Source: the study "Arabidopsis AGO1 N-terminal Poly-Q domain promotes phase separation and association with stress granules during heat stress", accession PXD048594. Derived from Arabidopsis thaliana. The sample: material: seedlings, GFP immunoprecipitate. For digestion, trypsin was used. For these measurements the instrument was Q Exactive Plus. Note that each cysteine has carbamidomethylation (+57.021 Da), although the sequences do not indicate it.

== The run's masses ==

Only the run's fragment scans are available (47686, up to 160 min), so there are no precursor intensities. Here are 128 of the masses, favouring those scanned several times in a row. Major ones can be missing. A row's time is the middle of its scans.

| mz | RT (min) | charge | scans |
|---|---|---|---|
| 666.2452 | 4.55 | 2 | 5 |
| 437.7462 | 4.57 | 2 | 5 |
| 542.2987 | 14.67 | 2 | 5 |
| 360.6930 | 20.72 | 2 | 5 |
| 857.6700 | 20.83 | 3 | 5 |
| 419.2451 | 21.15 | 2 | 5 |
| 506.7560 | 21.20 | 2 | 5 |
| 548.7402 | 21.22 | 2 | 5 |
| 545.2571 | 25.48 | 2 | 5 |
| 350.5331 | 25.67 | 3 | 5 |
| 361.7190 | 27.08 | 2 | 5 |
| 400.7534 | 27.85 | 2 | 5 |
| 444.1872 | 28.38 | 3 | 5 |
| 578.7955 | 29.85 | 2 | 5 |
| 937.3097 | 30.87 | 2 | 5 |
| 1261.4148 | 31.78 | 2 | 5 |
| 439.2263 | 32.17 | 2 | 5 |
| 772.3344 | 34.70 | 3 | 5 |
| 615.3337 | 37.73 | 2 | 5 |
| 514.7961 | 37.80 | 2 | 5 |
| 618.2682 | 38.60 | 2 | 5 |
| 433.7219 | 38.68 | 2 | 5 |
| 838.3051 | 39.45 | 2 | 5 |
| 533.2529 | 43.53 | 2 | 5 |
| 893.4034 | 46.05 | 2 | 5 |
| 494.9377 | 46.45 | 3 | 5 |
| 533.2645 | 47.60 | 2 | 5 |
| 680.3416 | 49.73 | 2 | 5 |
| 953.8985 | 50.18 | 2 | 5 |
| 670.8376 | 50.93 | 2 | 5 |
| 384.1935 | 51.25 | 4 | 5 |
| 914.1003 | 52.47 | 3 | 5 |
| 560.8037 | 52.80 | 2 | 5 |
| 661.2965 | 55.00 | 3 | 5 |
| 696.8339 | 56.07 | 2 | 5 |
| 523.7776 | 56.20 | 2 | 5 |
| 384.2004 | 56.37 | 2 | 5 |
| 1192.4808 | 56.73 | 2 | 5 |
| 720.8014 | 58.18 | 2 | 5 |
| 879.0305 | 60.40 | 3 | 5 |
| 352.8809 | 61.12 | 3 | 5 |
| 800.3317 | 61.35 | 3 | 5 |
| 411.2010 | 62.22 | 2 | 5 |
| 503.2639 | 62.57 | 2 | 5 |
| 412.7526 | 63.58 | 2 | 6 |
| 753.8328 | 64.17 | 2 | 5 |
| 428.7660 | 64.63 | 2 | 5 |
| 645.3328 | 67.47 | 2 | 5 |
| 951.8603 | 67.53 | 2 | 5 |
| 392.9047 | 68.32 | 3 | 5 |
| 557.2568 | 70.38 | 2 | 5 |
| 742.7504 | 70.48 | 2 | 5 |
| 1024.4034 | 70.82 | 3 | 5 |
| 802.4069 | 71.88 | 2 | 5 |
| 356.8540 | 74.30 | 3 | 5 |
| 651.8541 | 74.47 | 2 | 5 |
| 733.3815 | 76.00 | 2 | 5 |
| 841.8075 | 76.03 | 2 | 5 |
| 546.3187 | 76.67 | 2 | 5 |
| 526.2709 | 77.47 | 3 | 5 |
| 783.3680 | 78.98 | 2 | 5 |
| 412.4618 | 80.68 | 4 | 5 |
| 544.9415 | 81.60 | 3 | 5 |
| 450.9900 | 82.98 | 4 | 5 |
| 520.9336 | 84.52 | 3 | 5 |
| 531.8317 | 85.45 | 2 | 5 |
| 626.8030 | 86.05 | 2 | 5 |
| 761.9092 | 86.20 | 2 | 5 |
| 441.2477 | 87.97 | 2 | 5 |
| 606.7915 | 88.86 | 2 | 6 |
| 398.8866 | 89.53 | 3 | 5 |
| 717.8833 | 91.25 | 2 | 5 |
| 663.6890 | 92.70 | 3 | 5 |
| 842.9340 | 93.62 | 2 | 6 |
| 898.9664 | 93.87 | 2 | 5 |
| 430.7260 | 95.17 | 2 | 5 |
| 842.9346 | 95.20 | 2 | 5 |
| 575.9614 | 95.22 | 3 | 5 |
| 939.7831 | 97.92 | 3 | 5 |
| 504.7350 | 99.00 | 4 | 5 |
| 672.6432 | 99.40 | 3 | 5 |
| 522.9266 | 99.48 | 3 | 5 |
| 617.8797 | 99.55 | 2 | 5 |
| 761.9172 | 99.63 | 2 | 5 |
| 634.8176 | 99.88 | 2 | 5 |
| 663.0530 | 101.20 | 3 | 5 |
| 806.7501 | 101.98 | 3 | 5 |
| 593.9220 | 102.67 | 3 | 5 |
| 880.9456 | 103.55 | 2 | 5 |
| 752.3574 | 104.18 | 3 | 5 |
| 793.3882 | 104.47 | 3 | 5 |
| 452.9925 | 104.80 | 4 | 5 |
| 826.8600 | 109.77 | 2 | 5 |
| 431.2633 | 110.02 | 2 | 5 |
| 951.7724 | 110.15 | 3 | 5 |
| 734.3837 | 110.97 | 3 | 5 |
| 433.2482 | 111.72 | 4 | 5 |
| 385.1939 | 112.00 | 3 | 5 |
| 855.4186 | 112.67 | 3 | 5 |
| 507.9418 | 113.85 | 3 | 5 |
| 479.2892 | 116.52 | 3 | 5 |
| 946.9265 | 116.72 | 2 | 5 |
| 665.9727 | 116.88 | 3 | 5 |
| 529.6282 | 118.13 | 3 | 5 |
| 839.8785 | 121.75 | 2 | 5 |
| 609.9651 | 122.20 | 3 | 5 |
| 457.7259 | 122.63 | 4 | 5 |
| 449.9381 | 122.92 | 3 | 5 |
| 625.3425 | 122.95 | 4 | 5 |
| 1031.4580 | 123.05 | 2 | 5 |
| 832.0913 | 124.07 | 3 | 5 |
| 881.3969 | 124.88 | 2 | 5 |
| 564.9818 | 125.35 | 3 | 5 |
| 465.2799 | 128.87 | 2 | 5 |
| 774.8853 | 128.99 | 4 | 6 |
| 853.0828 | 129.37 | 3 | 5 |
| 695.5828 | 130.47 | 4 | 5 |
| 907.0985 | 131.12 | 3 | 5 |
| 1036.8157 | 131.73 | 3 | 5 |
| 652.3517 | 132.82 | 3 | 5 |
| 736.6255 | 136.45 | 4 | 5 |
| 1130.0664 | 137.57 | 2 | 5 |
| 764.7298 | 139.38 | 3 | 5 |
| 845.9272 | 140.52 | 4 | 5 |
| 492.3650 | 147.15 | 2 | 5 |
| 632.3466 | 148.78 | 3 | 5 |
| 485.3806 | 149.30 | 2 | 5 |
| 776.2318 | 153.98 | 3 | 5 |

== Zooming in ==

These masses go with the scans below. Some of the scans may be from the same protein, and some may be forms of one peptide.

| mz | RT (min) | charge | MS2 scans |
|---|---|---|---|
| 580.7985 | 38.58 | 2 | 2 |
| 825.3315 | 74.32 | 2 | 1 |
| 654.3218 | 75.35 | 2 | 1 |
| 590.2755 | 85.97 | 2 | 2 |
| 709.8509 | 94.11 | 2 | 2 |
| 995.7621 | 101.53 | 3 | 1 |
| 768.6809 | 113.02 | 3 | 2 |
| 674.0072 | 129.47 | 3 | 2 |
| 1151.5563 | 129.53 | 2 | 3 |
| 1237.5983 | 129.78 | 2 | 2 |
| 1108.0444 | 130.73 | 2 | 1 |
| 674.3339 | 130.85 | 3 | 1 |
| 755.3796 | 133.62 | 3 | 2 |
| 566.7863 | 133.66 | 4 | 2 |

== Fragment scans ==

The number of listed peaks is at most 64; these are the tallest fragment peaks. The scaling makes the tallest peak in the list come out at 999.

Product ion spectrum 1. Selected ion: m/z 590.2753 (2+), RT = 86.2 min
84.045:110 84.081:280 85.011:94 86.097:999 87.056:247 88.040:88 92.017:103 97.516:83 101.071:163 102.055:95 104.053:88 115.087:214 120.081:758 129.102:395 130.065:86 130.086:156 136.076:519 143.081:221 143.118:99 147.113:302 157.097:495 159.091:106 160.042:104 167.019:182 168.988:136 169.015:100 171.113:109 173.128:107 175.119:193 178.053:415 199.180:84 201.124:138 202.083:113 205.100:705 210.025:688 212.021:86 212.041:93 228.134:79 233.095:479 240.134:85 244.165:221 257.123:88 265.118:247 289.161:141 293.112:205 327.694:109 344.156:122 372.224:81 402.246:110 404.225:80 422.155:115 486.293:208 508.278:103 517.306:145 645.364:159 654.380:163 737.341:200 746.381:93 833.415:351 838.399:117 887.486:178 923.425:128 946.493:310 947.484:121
What each peak is:
ion	m/z
y1+ +K	147.113
y4+ +DFV	508.278
y6+ +ND	737.341
y7+ +W	923.425
b2+ +AA	143.081
b3+ +N	257.123
y1-H2O+	129.102
y1-NH3+	130.086
a2+	115.087
imm. K-NH3	84.081
imm. N	87.056
imm. D	88.040
imm. F	120.081
imm. W	159.091
Call: AANWNDDFVK
Match confidence: very strong
Lower-ranked matches: none close

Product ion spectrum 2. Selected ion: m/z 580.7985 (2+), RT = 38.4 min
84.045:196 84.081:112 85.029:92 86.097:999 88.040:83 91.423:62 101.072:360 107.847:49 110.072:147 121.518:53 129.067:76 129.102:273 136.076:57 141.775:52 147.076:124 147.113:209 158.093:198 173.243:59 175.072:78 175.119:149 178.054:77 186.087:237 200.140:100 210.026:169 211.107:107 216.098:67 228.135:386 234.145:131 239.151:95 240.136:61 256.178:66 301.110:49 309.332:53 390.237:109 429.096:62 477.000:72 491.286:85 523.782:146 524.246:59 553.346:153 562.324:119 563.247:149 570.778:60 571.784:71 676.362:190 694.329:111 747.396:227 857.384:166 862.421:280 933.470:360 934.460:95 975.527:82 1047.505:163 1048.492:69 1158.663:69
What each peak is:
ion	m/z
y1+ +K	147.113
y2+ +S	234.145
y4+ +GV	390.237
y5+ +T	491.286
y6+ +A	562.324
y7+ +N	676.362
y8+ +A	747.396
y9+ +D	862.421
y10+ +A	933.470
y11+ +N	1047.505
b2+ +IN	228.135
y1-H2O+	129.102
b2-NH3+	211.107
a2+	200.140
p-H2O++	571.784
int. NA-CO	158.093
int. NA	186.087
imm. K-NH3	84.081
imm. L/I	86.097
imm. D	88.040
Call: INADANATGVSK
Match confidence: very strong
Lower-ranked matches: none close

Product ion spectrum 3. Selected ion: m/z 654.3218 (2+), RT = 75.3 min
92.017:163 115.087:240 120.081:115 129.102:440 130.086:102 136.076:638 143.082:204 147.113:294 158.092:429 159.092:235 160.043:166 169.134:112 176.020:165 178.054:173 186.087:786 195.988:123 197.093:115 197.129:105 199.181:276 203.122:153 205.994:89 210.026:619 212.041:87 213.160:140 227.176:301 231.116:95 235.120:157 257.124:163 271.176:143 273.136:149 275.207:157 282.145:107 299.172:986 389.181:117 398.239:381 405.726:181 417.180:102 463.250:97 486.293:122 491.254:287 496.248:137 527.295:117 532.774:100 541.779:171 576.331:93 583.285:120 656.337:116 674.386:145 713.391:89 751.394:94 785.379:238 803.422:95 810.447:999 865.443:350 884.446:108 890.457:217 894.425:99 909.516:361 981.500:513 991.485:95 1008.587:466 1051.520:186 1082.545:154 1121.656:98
Against scan 1, this peptide measures about 128.09 Da heavier. Shared peaks include scan 1's b2+, b3+ and y1+. Moved by the same mass: that scan's y6+ to 865.443 (y7+ here), y7+ to 1051.520 (y8+ here).
What each peak is:
ion	m/z
y1+ +K	147.113
y2+ +K	275.207
y6+	751.394
y7+ +N	865.443
y8+ +W	1051.520
y9++ +N	583.285
b2+ +AA	143.082
b3+ +N	257.124
y1-H2O+	129.102
y1-NH3+	130.086
a2+	115.087
imm. F	120.081
imm. W	159.092
Call: AANWNDDFVKK
Match confidence: very strong
Lower-ranked matches: none close
Likely co-fragmented peptide: NAIVVPHIASASK, charge 2, m/z 653.88; its peaks: b2+ 186.087, b3+ 299.172, b4+ 398.239, y5+ 463.250, y6+ 576.331, y7+ 713.391, y8+ 810.447, y9+ 909.516, y10+ 1008.587

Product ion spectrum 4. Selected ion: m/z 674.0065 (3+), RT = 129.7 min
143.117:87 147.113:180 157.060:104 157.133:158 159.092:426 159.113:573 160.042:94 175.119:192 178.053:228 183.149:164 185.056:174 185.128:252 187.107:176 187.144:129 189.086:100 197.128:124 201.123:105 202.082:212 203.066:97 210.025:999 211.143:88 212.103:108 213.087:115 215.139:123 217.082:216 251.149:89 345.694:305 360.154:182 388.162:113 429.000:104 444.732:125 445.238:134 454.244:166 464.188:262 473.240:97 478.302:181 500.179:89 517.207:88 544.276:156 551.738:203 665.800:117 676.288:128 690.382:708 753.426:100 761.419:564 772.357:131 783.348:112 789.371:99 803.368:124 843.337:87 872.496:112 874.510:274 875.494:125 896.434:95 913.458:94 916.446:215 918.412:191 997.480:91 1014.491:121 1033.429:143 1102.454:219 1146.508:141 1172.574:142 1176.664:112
What each peak is:
ion	m/z
y1+ +K	147.113
y4+ +FLA	478.302
y6+ +PD	690.382
y6++	345.694
y7+ +A	761.419
y8+ +I	874.510
b10+	1033.429
b10++	517.207
b11+ +L	1146.508
y2-NH3+	201.123
a2+	203.066
int. PDF	360.154
int. PDFL	473.240
int. PDFLA	544.276
Call: DDPNGKFSDGLIAPDFLAK
Match confidence: strong
Lower-ranked matches: none close

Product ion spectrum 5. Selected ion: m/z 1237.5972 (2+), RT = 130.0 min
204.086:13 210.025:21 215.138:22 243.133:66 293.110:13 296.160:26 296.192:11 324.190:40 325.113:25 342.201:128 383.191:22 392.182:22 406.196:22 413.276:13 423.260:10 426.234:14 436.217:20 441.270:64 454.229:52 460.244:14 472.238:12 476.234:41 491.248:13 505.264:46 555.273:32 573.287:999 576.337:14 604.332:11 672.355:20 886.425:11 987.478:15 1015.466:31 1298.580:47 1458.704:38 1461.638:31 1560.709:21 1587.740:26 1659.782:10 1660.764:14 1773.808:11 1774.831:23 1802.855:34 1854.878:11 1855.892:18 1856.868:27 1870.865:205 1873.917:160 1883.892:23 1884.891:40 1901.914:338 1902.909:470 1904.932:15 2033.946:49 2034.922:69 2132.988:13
What each peak is:
ion	m/z
y5+	476.234
y6+ +P	573.287
y7+ +V	672.355
y13+	1458.704
y14+ +E	1587.740
y16+ +AD	1773.808
y17+ +P	1870.865
y19+ +VY	2132.988
b2+ +EL	243.133
b3+ +V	342.201
b4+ +V	441.270
b5+ +Y	604.332
b16+	1901.914
y6-H2O+	555.273
b3-H2O+	324.190
b4-H2O+	423.260
b16-H2O+	1883.892
b16-NH3+	1884.891
a2+	215.138
a4+	413.276
a5+	576.337
a16+	1873.917
int. PPT	296.160
int. PPTS	383.191
int. PPTSA	454.229
b16+ isotope	1902.909
Call: ELVVYPADEPMRESWVPPTSAT
Match confidence: strong
Lower-ranked matches: none close

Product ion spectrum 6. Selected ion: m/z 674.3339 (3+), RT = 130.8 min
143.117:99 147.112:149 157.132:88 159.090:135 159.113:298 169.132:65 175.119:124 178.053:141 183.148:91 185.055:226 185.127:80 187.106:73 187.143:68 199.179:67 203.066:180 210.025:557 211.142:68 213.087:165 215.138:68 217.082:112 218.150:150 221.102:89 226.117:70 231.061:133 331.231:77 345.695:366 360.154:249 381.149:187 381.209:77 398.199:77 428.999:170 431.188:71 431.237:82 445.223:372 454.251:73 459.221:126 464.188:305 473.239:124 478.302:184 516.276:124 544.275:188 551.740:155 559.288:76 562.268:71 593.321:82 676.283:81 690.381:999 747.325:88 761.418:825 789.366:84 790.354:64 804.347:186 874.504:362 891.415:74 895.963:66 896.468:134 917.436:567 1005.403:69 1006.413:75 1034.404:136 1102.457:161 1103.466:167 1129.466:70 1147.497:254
Against scan 4, this peptide measures about 0.98 Da heavier. The peaks in common include scan 4's y1+, y4+, y6+, y6++, y7+ and y8+. Shifted by that mass: that scan's b10+ to 1034.404, b11+ to 1147.497.
What each peak is:
ion	m/z
y1+ +K	147.112
y2+ +A	218.150
y3+ +L	331.231
y4+ +F	478.302
y6+ +PD	690.381
y6++	345.695
y7+ +A	761.418
y7++	381.209
y8+ +I	874.504
y17++	895.963
b2+ +DD	231.061
b10+	1034.404
b11+ +L	1147.497
a2+	203.066
a10+	1006.413
int. PDF	360.154
int. PDFL	473.239
int. PDFLA	544.275
y17++ isotope	896.468
Call: DDPN(+0.98)GKFSDGLIAPDFLAK
Match confidence: moderate
Lower-ranked matches: none close

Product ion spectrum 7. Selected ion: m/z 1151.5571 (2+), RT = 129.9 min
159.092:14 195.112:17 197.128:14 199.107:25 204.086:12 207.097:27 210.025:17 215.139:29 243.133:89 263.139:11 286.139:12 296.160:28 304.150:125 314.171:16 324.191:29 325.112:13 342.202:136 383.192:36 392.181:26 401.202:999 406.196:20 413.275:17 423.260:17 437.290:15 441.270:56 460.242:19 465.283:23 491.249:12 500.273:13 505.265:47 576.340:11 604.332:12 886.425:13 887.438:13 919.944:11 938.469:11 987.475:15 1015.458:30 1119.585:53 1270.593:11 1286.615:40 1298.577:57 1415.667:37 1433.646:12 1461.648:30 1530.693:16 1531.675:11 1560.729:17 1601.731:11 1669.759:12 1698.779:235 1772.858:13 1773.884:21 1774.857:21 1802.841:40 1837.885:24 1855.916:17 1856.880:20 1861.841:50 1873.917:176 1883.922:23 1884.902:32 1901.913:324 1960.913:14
Relative to scan 5, the neutral mass is about 172.08 Da lighter. Recurring here: scan 5's b2+, b3+, b4+, b5+ and b16+. Shifted by that mass: that scan's y5+ to 304.150 (y3+ here), y6+ to 401.202 (y4+ here), y7+ to 500.273 (y5+ here), y13+ to 1286.615 (y11+ here), y14+ to 1415.667 (y12+ here).
What each peak is:
ion	m/z
y2+ +TS	207.097
y3+ +P	304.150
y4+ +P	401.202
y5+ +V	500.273
y11+	1286.615
y12+ +E	1415.667
y13+ +D	1530.693
y14+ +A	1601.731
y15+ +P	1698.779
y16+ +Y	1861.841
y17+ +V	1960.913
b2+ +EL	243.133
b3+ +V	342.202
b4+ +V	441.270
b5+ +Y	604.332
b8+ +PAD	887.438
b15+	1802.841
b16+ +V	1901.913
y3-H2O+	286.139
y4-H2O+	383.192
b3-H2O+	324.191
b4-H2O+	423.260
b16-NH3+	1884.902
a2+	215.139
a4+	413.275
a5+	576.340
a16+	1873.917
int. PP	195.112
int. VP	197.128
int. PT	199.107
int. VY	263.139
int. PPT	296.160
imm. W	159.092
Call: ELVVYPADEPMRESWVPPTS
Match confidence: very strong
Lower-ranked matches: none close

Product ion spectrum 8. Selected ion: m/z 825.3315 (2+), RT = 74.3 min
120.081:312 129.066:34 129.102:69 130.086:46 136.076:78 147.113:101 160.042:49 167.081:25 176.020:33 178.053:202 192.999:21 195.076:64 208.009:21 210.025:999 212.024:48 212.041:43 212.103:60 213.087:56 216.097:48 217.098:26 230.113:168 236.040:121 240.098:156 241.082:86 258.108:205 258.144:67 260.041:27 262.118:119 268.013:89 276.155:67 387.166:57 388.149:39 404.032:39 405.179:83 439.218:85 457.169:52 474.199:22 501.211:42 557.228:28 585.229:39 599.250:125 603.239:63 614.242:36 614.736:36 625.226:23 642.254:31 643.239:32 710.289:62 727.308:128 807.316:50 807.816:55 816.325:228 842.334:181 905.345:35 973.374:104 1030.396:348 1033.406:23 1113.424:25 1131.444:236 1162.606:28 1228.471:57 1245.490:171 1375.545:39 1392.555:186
What each peak is:
ion	m/z
y1+ +K	147.113
y2+ +E	276.155
y3+ +Y	439.218
y4+ +C	599.250
y5+ +Q	727.308
y6+ +D	842.334
y7+ +M	973.374
y8+ +G	1030.396
y9+ +T	1131.444
y10+ +N	1245.490
y11+ +F	1392.555
b2+ +QE	258.108
b3+ +F	405.179
y1-H2O+	129.102
y1-NH3+	130.086
y2-H2O+	258.144
y9-H2O+	1113.424
y10-NH3+	1228.471
y10-H2O++	614.242
y10-NH3++	614.736
b2-H2O+	240.098
b2-NH3+	241.082
b3-H2O+	387.166
b3-NH3+	388.149
b4-H2O+	501.211
b5-NH3+	603.239
b8-H2O+	905.345
b9-H2O+	1033.406
a2+	230.113
p-H2O++	816.325
int. NT	216.097
int. FN	262.118
imm. F	120.081
imm. Y	136.076
Call: QEFNTGMDQCYEK
Match confidence: very strong
Lower-ranked matches: none close

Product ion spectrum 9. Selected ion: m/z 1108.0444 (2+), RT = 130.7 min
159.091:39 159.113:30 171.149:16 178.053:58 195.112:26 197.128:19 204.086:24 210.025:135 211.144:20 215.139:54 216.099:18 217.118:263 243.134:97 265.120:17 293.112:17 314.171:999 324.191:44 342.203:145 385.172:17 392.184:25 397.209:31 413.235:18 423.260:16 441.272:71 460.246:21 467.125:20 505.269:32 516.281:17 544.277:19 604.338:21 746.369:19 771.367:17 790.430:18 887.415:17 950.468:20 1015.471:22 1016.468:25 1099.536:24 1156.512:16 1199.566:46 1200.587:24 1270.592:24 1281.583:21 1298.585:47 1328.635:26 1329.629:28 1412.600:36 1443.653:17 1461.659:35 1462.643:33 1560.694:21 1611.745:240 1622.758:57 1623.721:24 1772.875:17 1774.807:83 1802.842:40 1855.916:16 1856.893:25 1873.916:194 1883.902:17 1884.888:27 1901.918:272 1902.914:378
Against scan 7, this peptide measures about 87.03 Da lighter. The peaks in common include scan 7's b2+, b3+, b4+, b5+, b15+ and b16+. Moved by the same mass: scan 7's y3+ to 217.118 (y2+ here), y4+ to 314.171 (y3+ here), y12+ to 1328.635 (y11+ here), y13+ to 1443.653 (y12+ here), y15+ to 1611.745 (y14+ here).
What each peak is:
ion	m/z
y2+ +PT	217.118
y3+ +P	314.171
y4+ +V	413.235
y11+	1328.635
y12+ +D	1443.653
y14+ +PA	1611.745
y15+ +Y	1774.807
b2+ +EL	243.134
b3+ +V	342.203
b4+ +V	441.272
b5+ +Y	604.338
b15+	1802.842
b16+ +V	1901.918
b3-H2O+	324.191
b4-H2O+	423.260
b16-H2O+	1883.902
b16-NH3+	1884.888
a2+	215.139
a16+	1873.916
p-NH3++	1099.536
int. PP	195.112
int. VP	197.128
imm. W	159.091
y11+ isotope	1329.629
b16+ isotope	1902.914
Call: ELVVYPADEPMRESWVPPT
Match confidence: very strong
Lower-ranked matches: none close

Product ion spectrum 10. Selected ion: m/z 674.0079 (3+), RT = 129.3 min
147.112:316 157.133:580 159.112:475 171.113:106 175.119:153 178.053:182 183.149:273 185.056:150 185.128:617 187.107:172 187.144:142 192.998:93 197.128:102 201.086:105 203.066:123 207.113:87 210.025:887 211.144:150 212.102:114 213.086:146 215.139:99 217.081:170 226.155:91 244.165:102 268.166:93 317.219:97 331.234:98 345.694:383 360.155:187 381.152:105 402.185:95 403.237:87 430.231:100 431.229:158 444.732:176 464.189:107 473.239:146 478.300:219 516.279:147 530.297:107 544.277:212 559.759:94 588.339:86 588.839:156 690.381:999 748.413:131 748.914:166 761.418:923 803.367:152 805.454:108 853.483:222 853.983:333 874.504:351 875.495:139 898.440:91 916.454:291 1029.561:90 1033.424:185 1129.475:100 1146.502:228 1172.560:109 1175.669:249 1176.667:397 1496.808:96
Same precursor as scan 4 and at about the same time. The peaks in common include scan 4's b10+, b11+, y1+, y4+, y6+, y6++, y7+ and y8+.
What each peak is:
ion	m/z
y1+ +K	147.112
y3+ +LA	331.234
y4+ +F	478.300
y6+ +PD	690.381
y6++	345.694
y7+ +A	761.418
y8+ +I	874.504
b10+	1033.424
b11+ +L	1146.502
b11-NH3+	1129.475
a2+	203.066
int. PDF	360.155
int. PDFL	473.239
int. PDFLA	544.277
Call: DDPNGKFSDGLIAPDFLAK
Match confidence: strong
Lower-ranked matches: none close

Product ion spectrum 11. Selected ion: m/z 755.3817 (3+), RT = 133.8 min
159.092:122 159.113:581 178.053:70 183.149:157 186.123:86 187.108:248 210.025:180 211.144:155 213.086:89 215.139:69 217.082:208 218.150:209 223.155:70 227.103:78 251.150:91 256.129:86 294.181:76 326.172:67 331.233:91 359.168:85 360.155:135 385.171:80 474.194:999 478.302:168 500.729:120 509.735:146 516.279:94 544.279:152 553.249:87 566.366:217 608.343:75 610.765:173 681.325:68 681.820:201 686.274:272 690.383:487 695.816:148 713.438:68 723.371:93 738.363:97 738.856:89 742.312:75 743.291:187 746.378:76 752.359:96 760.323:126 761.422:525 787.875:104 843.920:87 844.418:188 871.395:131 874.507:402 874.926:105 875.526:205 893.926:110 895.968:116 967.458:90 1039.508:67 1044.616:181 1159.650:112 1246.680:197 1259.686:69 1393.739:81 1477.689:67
Against scan 10, the neutral mass is about 244.12 Da heavier. The peaks in common include scan 10's y3+, y4+, y6+, y7+ and y8+.
What each peak is:
ion	m/z
y2+ +AK	218.150
y3+ +L	331.233
y4+ +F	478.302
y6+ +PD	690.383
y7+ +A	761.422
y8+ +I	874.507
y10+ +GL	1044.616
y11+ +D	1159.650
y12+ +S	1246.680
y13+ +F	1393.739
y17++	895.968
b3+ +SRD	359.168
b4+ +D	474.194
b6+ +PN(+0.98)	686.274
b7+ +G	743.291
b8+ +K	871.395
b9++ +F	509.735
b10++ +S	553.249
b11++ +D	610.765
b13++ +GL	695.816
b14++ +I	752.359
b15++ +A	787.875
b17++ +PD	893.926
b18++ +F	967.458
b9-H2O++	500.729
int. GK	186.123
int. DP	213.086
int. PDF	360.155
int. PDFLA	544.279
Call: SRDDPN(+0.98)GKFSDGLIAPDFLAK
Match confidence: very strong
Lower-ranked matches: none close

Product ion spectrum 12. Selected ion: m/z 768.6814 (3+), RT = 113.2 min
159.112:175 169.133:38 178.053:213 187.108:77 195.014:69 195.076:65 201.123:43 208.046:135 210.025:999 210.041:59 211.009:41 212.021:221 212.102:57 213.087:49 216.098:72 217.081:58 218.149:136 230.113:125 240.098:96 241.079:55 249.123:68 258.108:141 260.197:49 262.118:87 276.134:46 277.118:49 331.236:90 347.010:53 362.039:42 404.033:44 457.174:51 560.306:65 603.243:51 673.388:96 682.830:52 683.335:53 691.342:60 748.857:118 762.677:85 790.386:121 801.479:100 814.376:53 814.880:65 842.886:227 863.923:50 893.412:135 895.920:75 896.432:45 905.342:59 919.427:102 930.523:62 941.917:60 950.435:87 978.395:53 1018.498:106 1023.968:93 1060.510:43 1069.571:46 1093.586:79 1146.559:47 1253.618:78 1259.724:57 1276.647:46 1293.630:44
Against scan 8, the neutral mass is about 654.37 Da heavier. Recurring here: scan 8's b2+. Moved by the same mass: that scan's y1+ to 801.479 (y7+ here), y2+ to 930.523 (y8+ here), y3+ to 1093.586 (y9+ here), y4+ to 1253.618 (y10+ here).
What each peak is:
ion	m/z
y2+ +AK	218.149
y3+ +L	331.236
y5+ +ND	560.306
y6+ +L	673.388
y7+ +K	801.479
y8+ +E	930.523
y9+ +Y	1093.586
y10+ +C	1253.618
y11++ +Q	691.342
y12++ +D	748.857
y13++ +M	814.376
y14++ +G	842.886
y15++ +T	893.412
y16++ +N	950.435
y17++ +F	1023.968
b2+ +QE	258.108
y2-NH3+	201.123
y11-NH3++	682.830
y16-NH3++	941.917
b2-H2O+	240.098
b2-NH3+	241.079
b5-NH3+	603.243
b8-H2O+	905.342
b16-H2O++	978.395
a2+	230.113
p-H2O+++	762.677
y11-NH3++ isotope	683.335
y13++ isotope	814.880
Call: QEFNTGMDQCYEKLNDLAK
Match confidence: very strong
Lower-ranked matches: none close

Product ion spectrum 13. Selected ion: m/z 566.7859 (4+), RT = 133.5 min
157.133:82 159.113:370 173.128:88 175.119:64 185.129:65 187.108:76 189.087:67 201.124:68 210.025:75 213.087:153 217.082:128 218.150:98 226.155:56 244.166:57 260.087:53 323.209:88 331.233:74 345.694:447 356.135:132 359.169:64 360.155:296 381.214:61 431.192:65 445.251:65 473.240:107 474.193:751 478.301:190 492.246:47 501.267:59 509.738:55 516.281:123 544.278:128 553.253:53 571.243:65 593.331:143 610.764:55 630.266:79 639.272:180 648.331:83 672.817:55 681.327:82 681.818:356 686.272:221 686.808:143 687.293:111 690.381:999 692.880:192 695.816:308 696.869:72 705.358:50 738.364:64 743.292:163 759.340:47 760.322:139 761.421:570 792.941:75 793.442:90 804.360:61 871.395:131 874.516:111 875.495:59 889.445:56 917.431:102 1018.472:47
Same neutral mass as scan 11, at another charge and at about the same time. Shared peaks include scan 11's b11++, b13++, y2+, y3+, y4+, y6+, y7+ and y8+.
What each peak is:
ion	m/z
y2+ +AK	218.150
y3+ +L	331.233
y4+ +F	478.301
y5+ +D	593.331
y6+ +P	690.381
y6++	345.694
y7+ +A	761.421
y7++	381.214
y8+ +I	874.516
b3+ +SRD	359.169
b4+ +D	474.193
b5+ +P	571.243
b6+ +N(+0.98)	686.272
b7+ +G	743.292
b8+ +K	871.395
b9+ +F	1018.472
b9++	509.738
b10++ +S	553.253
b11++ +D	610.764
b12++ +G	639.272
b13++ +L	695.816
y2-NH3+	201.124
b12-H2O++	630.266
b13-H2O++	686.808
b13-NH3++	687.293
int. IA-CO	157.133
int. IA	185.129
int. DP	213.087
int. SDG	260.087
int. PDF	360.155
int. APDF	431.192
int. PDFL	473.240
int. PDFLA	544.278
Call: SRDDPN(+0.98)GKFSDGLIAPDFLAK
Match confidence: very strong
Lower-ranked matches: none close

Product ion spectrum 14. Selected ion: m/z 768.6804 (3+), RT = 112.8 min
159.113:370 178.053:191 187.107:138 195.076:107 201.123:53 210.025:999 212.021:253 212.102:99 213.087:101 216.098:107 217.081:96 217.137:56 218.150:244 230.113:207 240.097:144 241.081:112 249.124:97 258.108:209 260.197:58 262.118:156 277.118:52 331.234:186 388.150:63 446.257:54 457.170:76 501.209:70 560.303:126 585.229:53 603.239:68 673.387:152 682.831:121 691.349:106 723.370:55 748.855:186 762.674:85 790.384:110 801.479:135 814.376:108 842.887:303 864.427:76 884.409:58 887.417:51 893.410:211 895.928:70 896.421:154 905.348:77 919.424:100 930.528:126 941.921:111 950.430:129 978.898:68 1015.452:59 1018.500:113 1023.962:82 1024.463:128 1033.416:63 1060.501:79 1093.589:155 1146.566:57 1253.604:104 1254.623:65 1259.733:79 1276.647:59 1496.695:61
Same precursor as scan 12 and at about the same time. The peaks in common include scan 12's y9+, y11++, y12++, y13++, y14++, y15++, y16++ and y17++.
What each peak is:
ion	m/z
y2+ +AK	218.150
y3+ +L	331.234
y4+ +D	446.257
y5+ +N	560.303
y6+ +L	673.387
y7+ +K	801.479
y8+ +E	930.528
y9+ +Y	1093.589
y11++ +QC	691.349
y12+ +D	1496.695
y12++	748.855
y13++ +M	814.376
y14++ +G	842.887
y15++ +T	893.410
y16++ +N	950.430
y17++ +F	1023.962
b2+ +QE	258.108
y2-NH3+	201.123
y11-NH3++	682.831
y15-H2O++	884.409
y16-NH3++	941.921
y17-NH3++	1015.452
b2-H2O+	240.097
b2-NH3+	241.081
b3-NH3+	388.150
b4-H2O+	501.209
b5-NH3+	603.239
b8-H2O+	905.348
b16-NH3++	978.898
a2+	230.113
p-H2O+++	762.674
int. NT	216.098
int. EF-CO	249.124
int. FN	262.118
int. EF	277.118
y17++ isotope	1024.463
Call: QEFNTGMDQCYEKLNDLAK
Match confidence: very strong
Lower-ranked matches: none close

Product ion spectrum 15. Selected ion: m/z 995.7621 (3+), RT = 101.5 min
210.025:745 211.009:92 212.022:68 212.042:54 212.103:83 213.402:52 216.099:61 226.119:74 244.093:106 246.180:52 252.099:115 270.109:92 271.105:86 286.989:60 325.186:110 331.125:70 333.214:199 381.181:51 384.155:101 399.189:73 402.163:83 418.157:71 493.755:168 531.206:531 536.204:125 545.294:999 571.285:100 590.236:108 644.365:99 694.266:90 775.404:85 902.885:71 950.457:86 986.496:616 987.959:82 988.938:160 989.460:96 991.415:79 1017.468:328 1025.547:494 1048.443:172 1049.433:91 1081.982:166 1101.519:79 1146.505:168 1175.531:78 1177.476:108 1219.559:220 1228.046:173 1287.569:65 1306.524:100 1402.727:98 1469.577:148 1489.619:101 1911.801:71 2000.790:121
What each peak is:
ion	m/z
y2+ +VK	246.180
y3+ +S	333.214
y5+ +PD	545.294
y6+ +V	644.365
y7+ +M	775.404
y9+ +PN	986.496
y9++	493.755
y10+ +D	1101.519
y18++	988.938
y19++ +G	1017.468
y20++ +E	1081.982
y21++ +E	1146.505
y22++ +Y	1228.046
b4+	402.163
b5+ +E	531.206
b6+ +Y	694.266
b3-H2O+	270.109
b4-H2O+	384.155
int. PN	212.103
int. NE-CO	216.099
int. NE	244.093
int. SNE	331.125
int. VPDS	399.189
int. SSNE	418.157
int. NEYE	536.204
Call: (+42.01)-ASSNEYEEGPGERESGYDPNMVPDSVK
Match confidence: very strong
Lower-ranked matches: none close

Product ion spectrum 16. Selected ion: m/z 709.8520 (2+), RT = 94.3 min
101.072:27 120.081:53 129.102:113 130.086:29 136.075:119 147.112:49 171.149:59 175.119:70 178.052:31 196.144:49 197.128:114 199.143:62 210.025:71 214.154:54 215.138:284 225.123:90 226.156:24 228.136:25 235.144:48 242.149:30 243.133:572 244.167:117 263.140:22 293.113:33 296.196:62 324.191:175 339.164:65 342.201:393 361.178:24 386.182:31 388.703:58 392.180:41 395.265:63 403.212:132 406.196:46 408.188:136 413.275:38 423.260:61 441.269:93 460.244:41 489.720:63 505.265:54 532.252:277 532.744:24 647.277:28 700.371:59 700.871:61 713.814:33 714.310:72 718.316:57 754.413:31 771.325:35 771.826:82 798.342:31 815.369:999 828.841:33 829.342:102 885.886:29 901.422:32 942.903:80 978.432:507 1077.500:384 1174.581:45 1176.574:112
Compared with scan 9, this peptide measures about 796.38 Da lighter. Recurring here: scan 9's b2+, b3+ and b4+. Moved by the same mass: that scan's y11+ to 532.252 (y4+ here), y12+ to 647.277 (y5+ here), y14+ to 815.369 (y7+ here), y15+ to 978.432 (y8+ here).
What each peak is:
ion	m/z
y1+ +R	175.119
y3+ +PM	403.212
y4+ +E	532.252
y5+ +D	647.277
y6+ +A	718.316
y7+ +P	815.369
y7++	408.188
y8+ +Y	978.432
y8++	489.720
y9+ +V	1077.500
y10+ +V	1176.574
b2+ +EL	243.133
b3+ +V	342.201
b4+ +V	441.269
y3-NH3+	386.182
y7-NH3+	798.342
b2-H2O+	225.123
b3-H2O+	324.191
b4-H2O+	423.260
b7-H2O+	754.413
a2+	215.138
a4+	413.275
int. VV-CO	171.149
int. VV	199.143
int. VY-CO	235.144
int. VY	263.140
imm. Y	136.075
Call: ELVVYPADEPMR
Match confidence: very strong
Lower-ranked matches: none close

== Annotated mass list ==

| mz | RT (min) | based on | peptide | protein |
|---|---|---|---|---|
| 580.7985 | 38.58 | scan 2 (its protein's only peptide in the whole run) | INADANATGVSK | CPSF160 (rests on one peptide) |
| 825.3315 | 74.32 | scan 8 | QEFNTGMDQCYEK | GLL23 |
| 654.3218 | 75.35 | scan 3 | AANWNDDFVKK | GLL23 |
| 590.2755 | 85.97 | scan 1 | AANWNDDFVK | GLL23 |
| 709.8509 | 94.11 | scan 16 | ELVVYPADEPMR | GLL23 |
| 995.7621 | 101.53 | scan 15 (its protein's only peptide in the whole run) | (+42.01)-ASSNEYEEGPGERESGYDPNMVPDSVK | Eukaryotic translation initiation factor 3 subunit L (Q8H152) (rests on one peptide) |
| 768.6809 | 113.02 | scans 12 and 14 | QEFNTGMDQCYEKLNDLAK | GLL23 |
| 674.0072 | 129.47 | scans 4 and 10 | DDPNGKFSDGLIAPDFLAK | GLL23 |
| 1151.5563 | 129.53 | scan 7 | ELVVYPADEPMRESWVPPTS | GLL23 |
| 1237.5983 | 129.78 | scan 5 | ELVVYPADEPMRESWVPPTSAT | GLL23 |
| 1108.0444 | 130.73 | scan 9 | ELVVYPADEPMRESWVPPT | GLL23 |
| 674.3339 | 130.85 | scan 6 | DDPN(+0.98)GKFSDGLIAPDFLAK (uncertain) | GLL23, if the peptide is right |
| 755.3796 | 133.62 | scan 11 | SRDDPN(+0.98)GKFSDGLIAPDFLAK | GLL23 |
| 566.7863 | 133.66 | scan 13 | SRDDPN(+0.98)GKFSDGLIAPDFLAK | GLL23 |

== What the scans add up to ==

- Scans 1, 3, 4, 5, 7, 8, 9, 10, 11, 12, 13, 14 and 16: 10 peptides of Inactive GDSL esterase/lipase-like protein 23 (GLL23, Q8W4H8). These scans cover residues 68-88, 141-151, 220-238 and 353-374 of its 386 residues. Scan 6 may belong here too.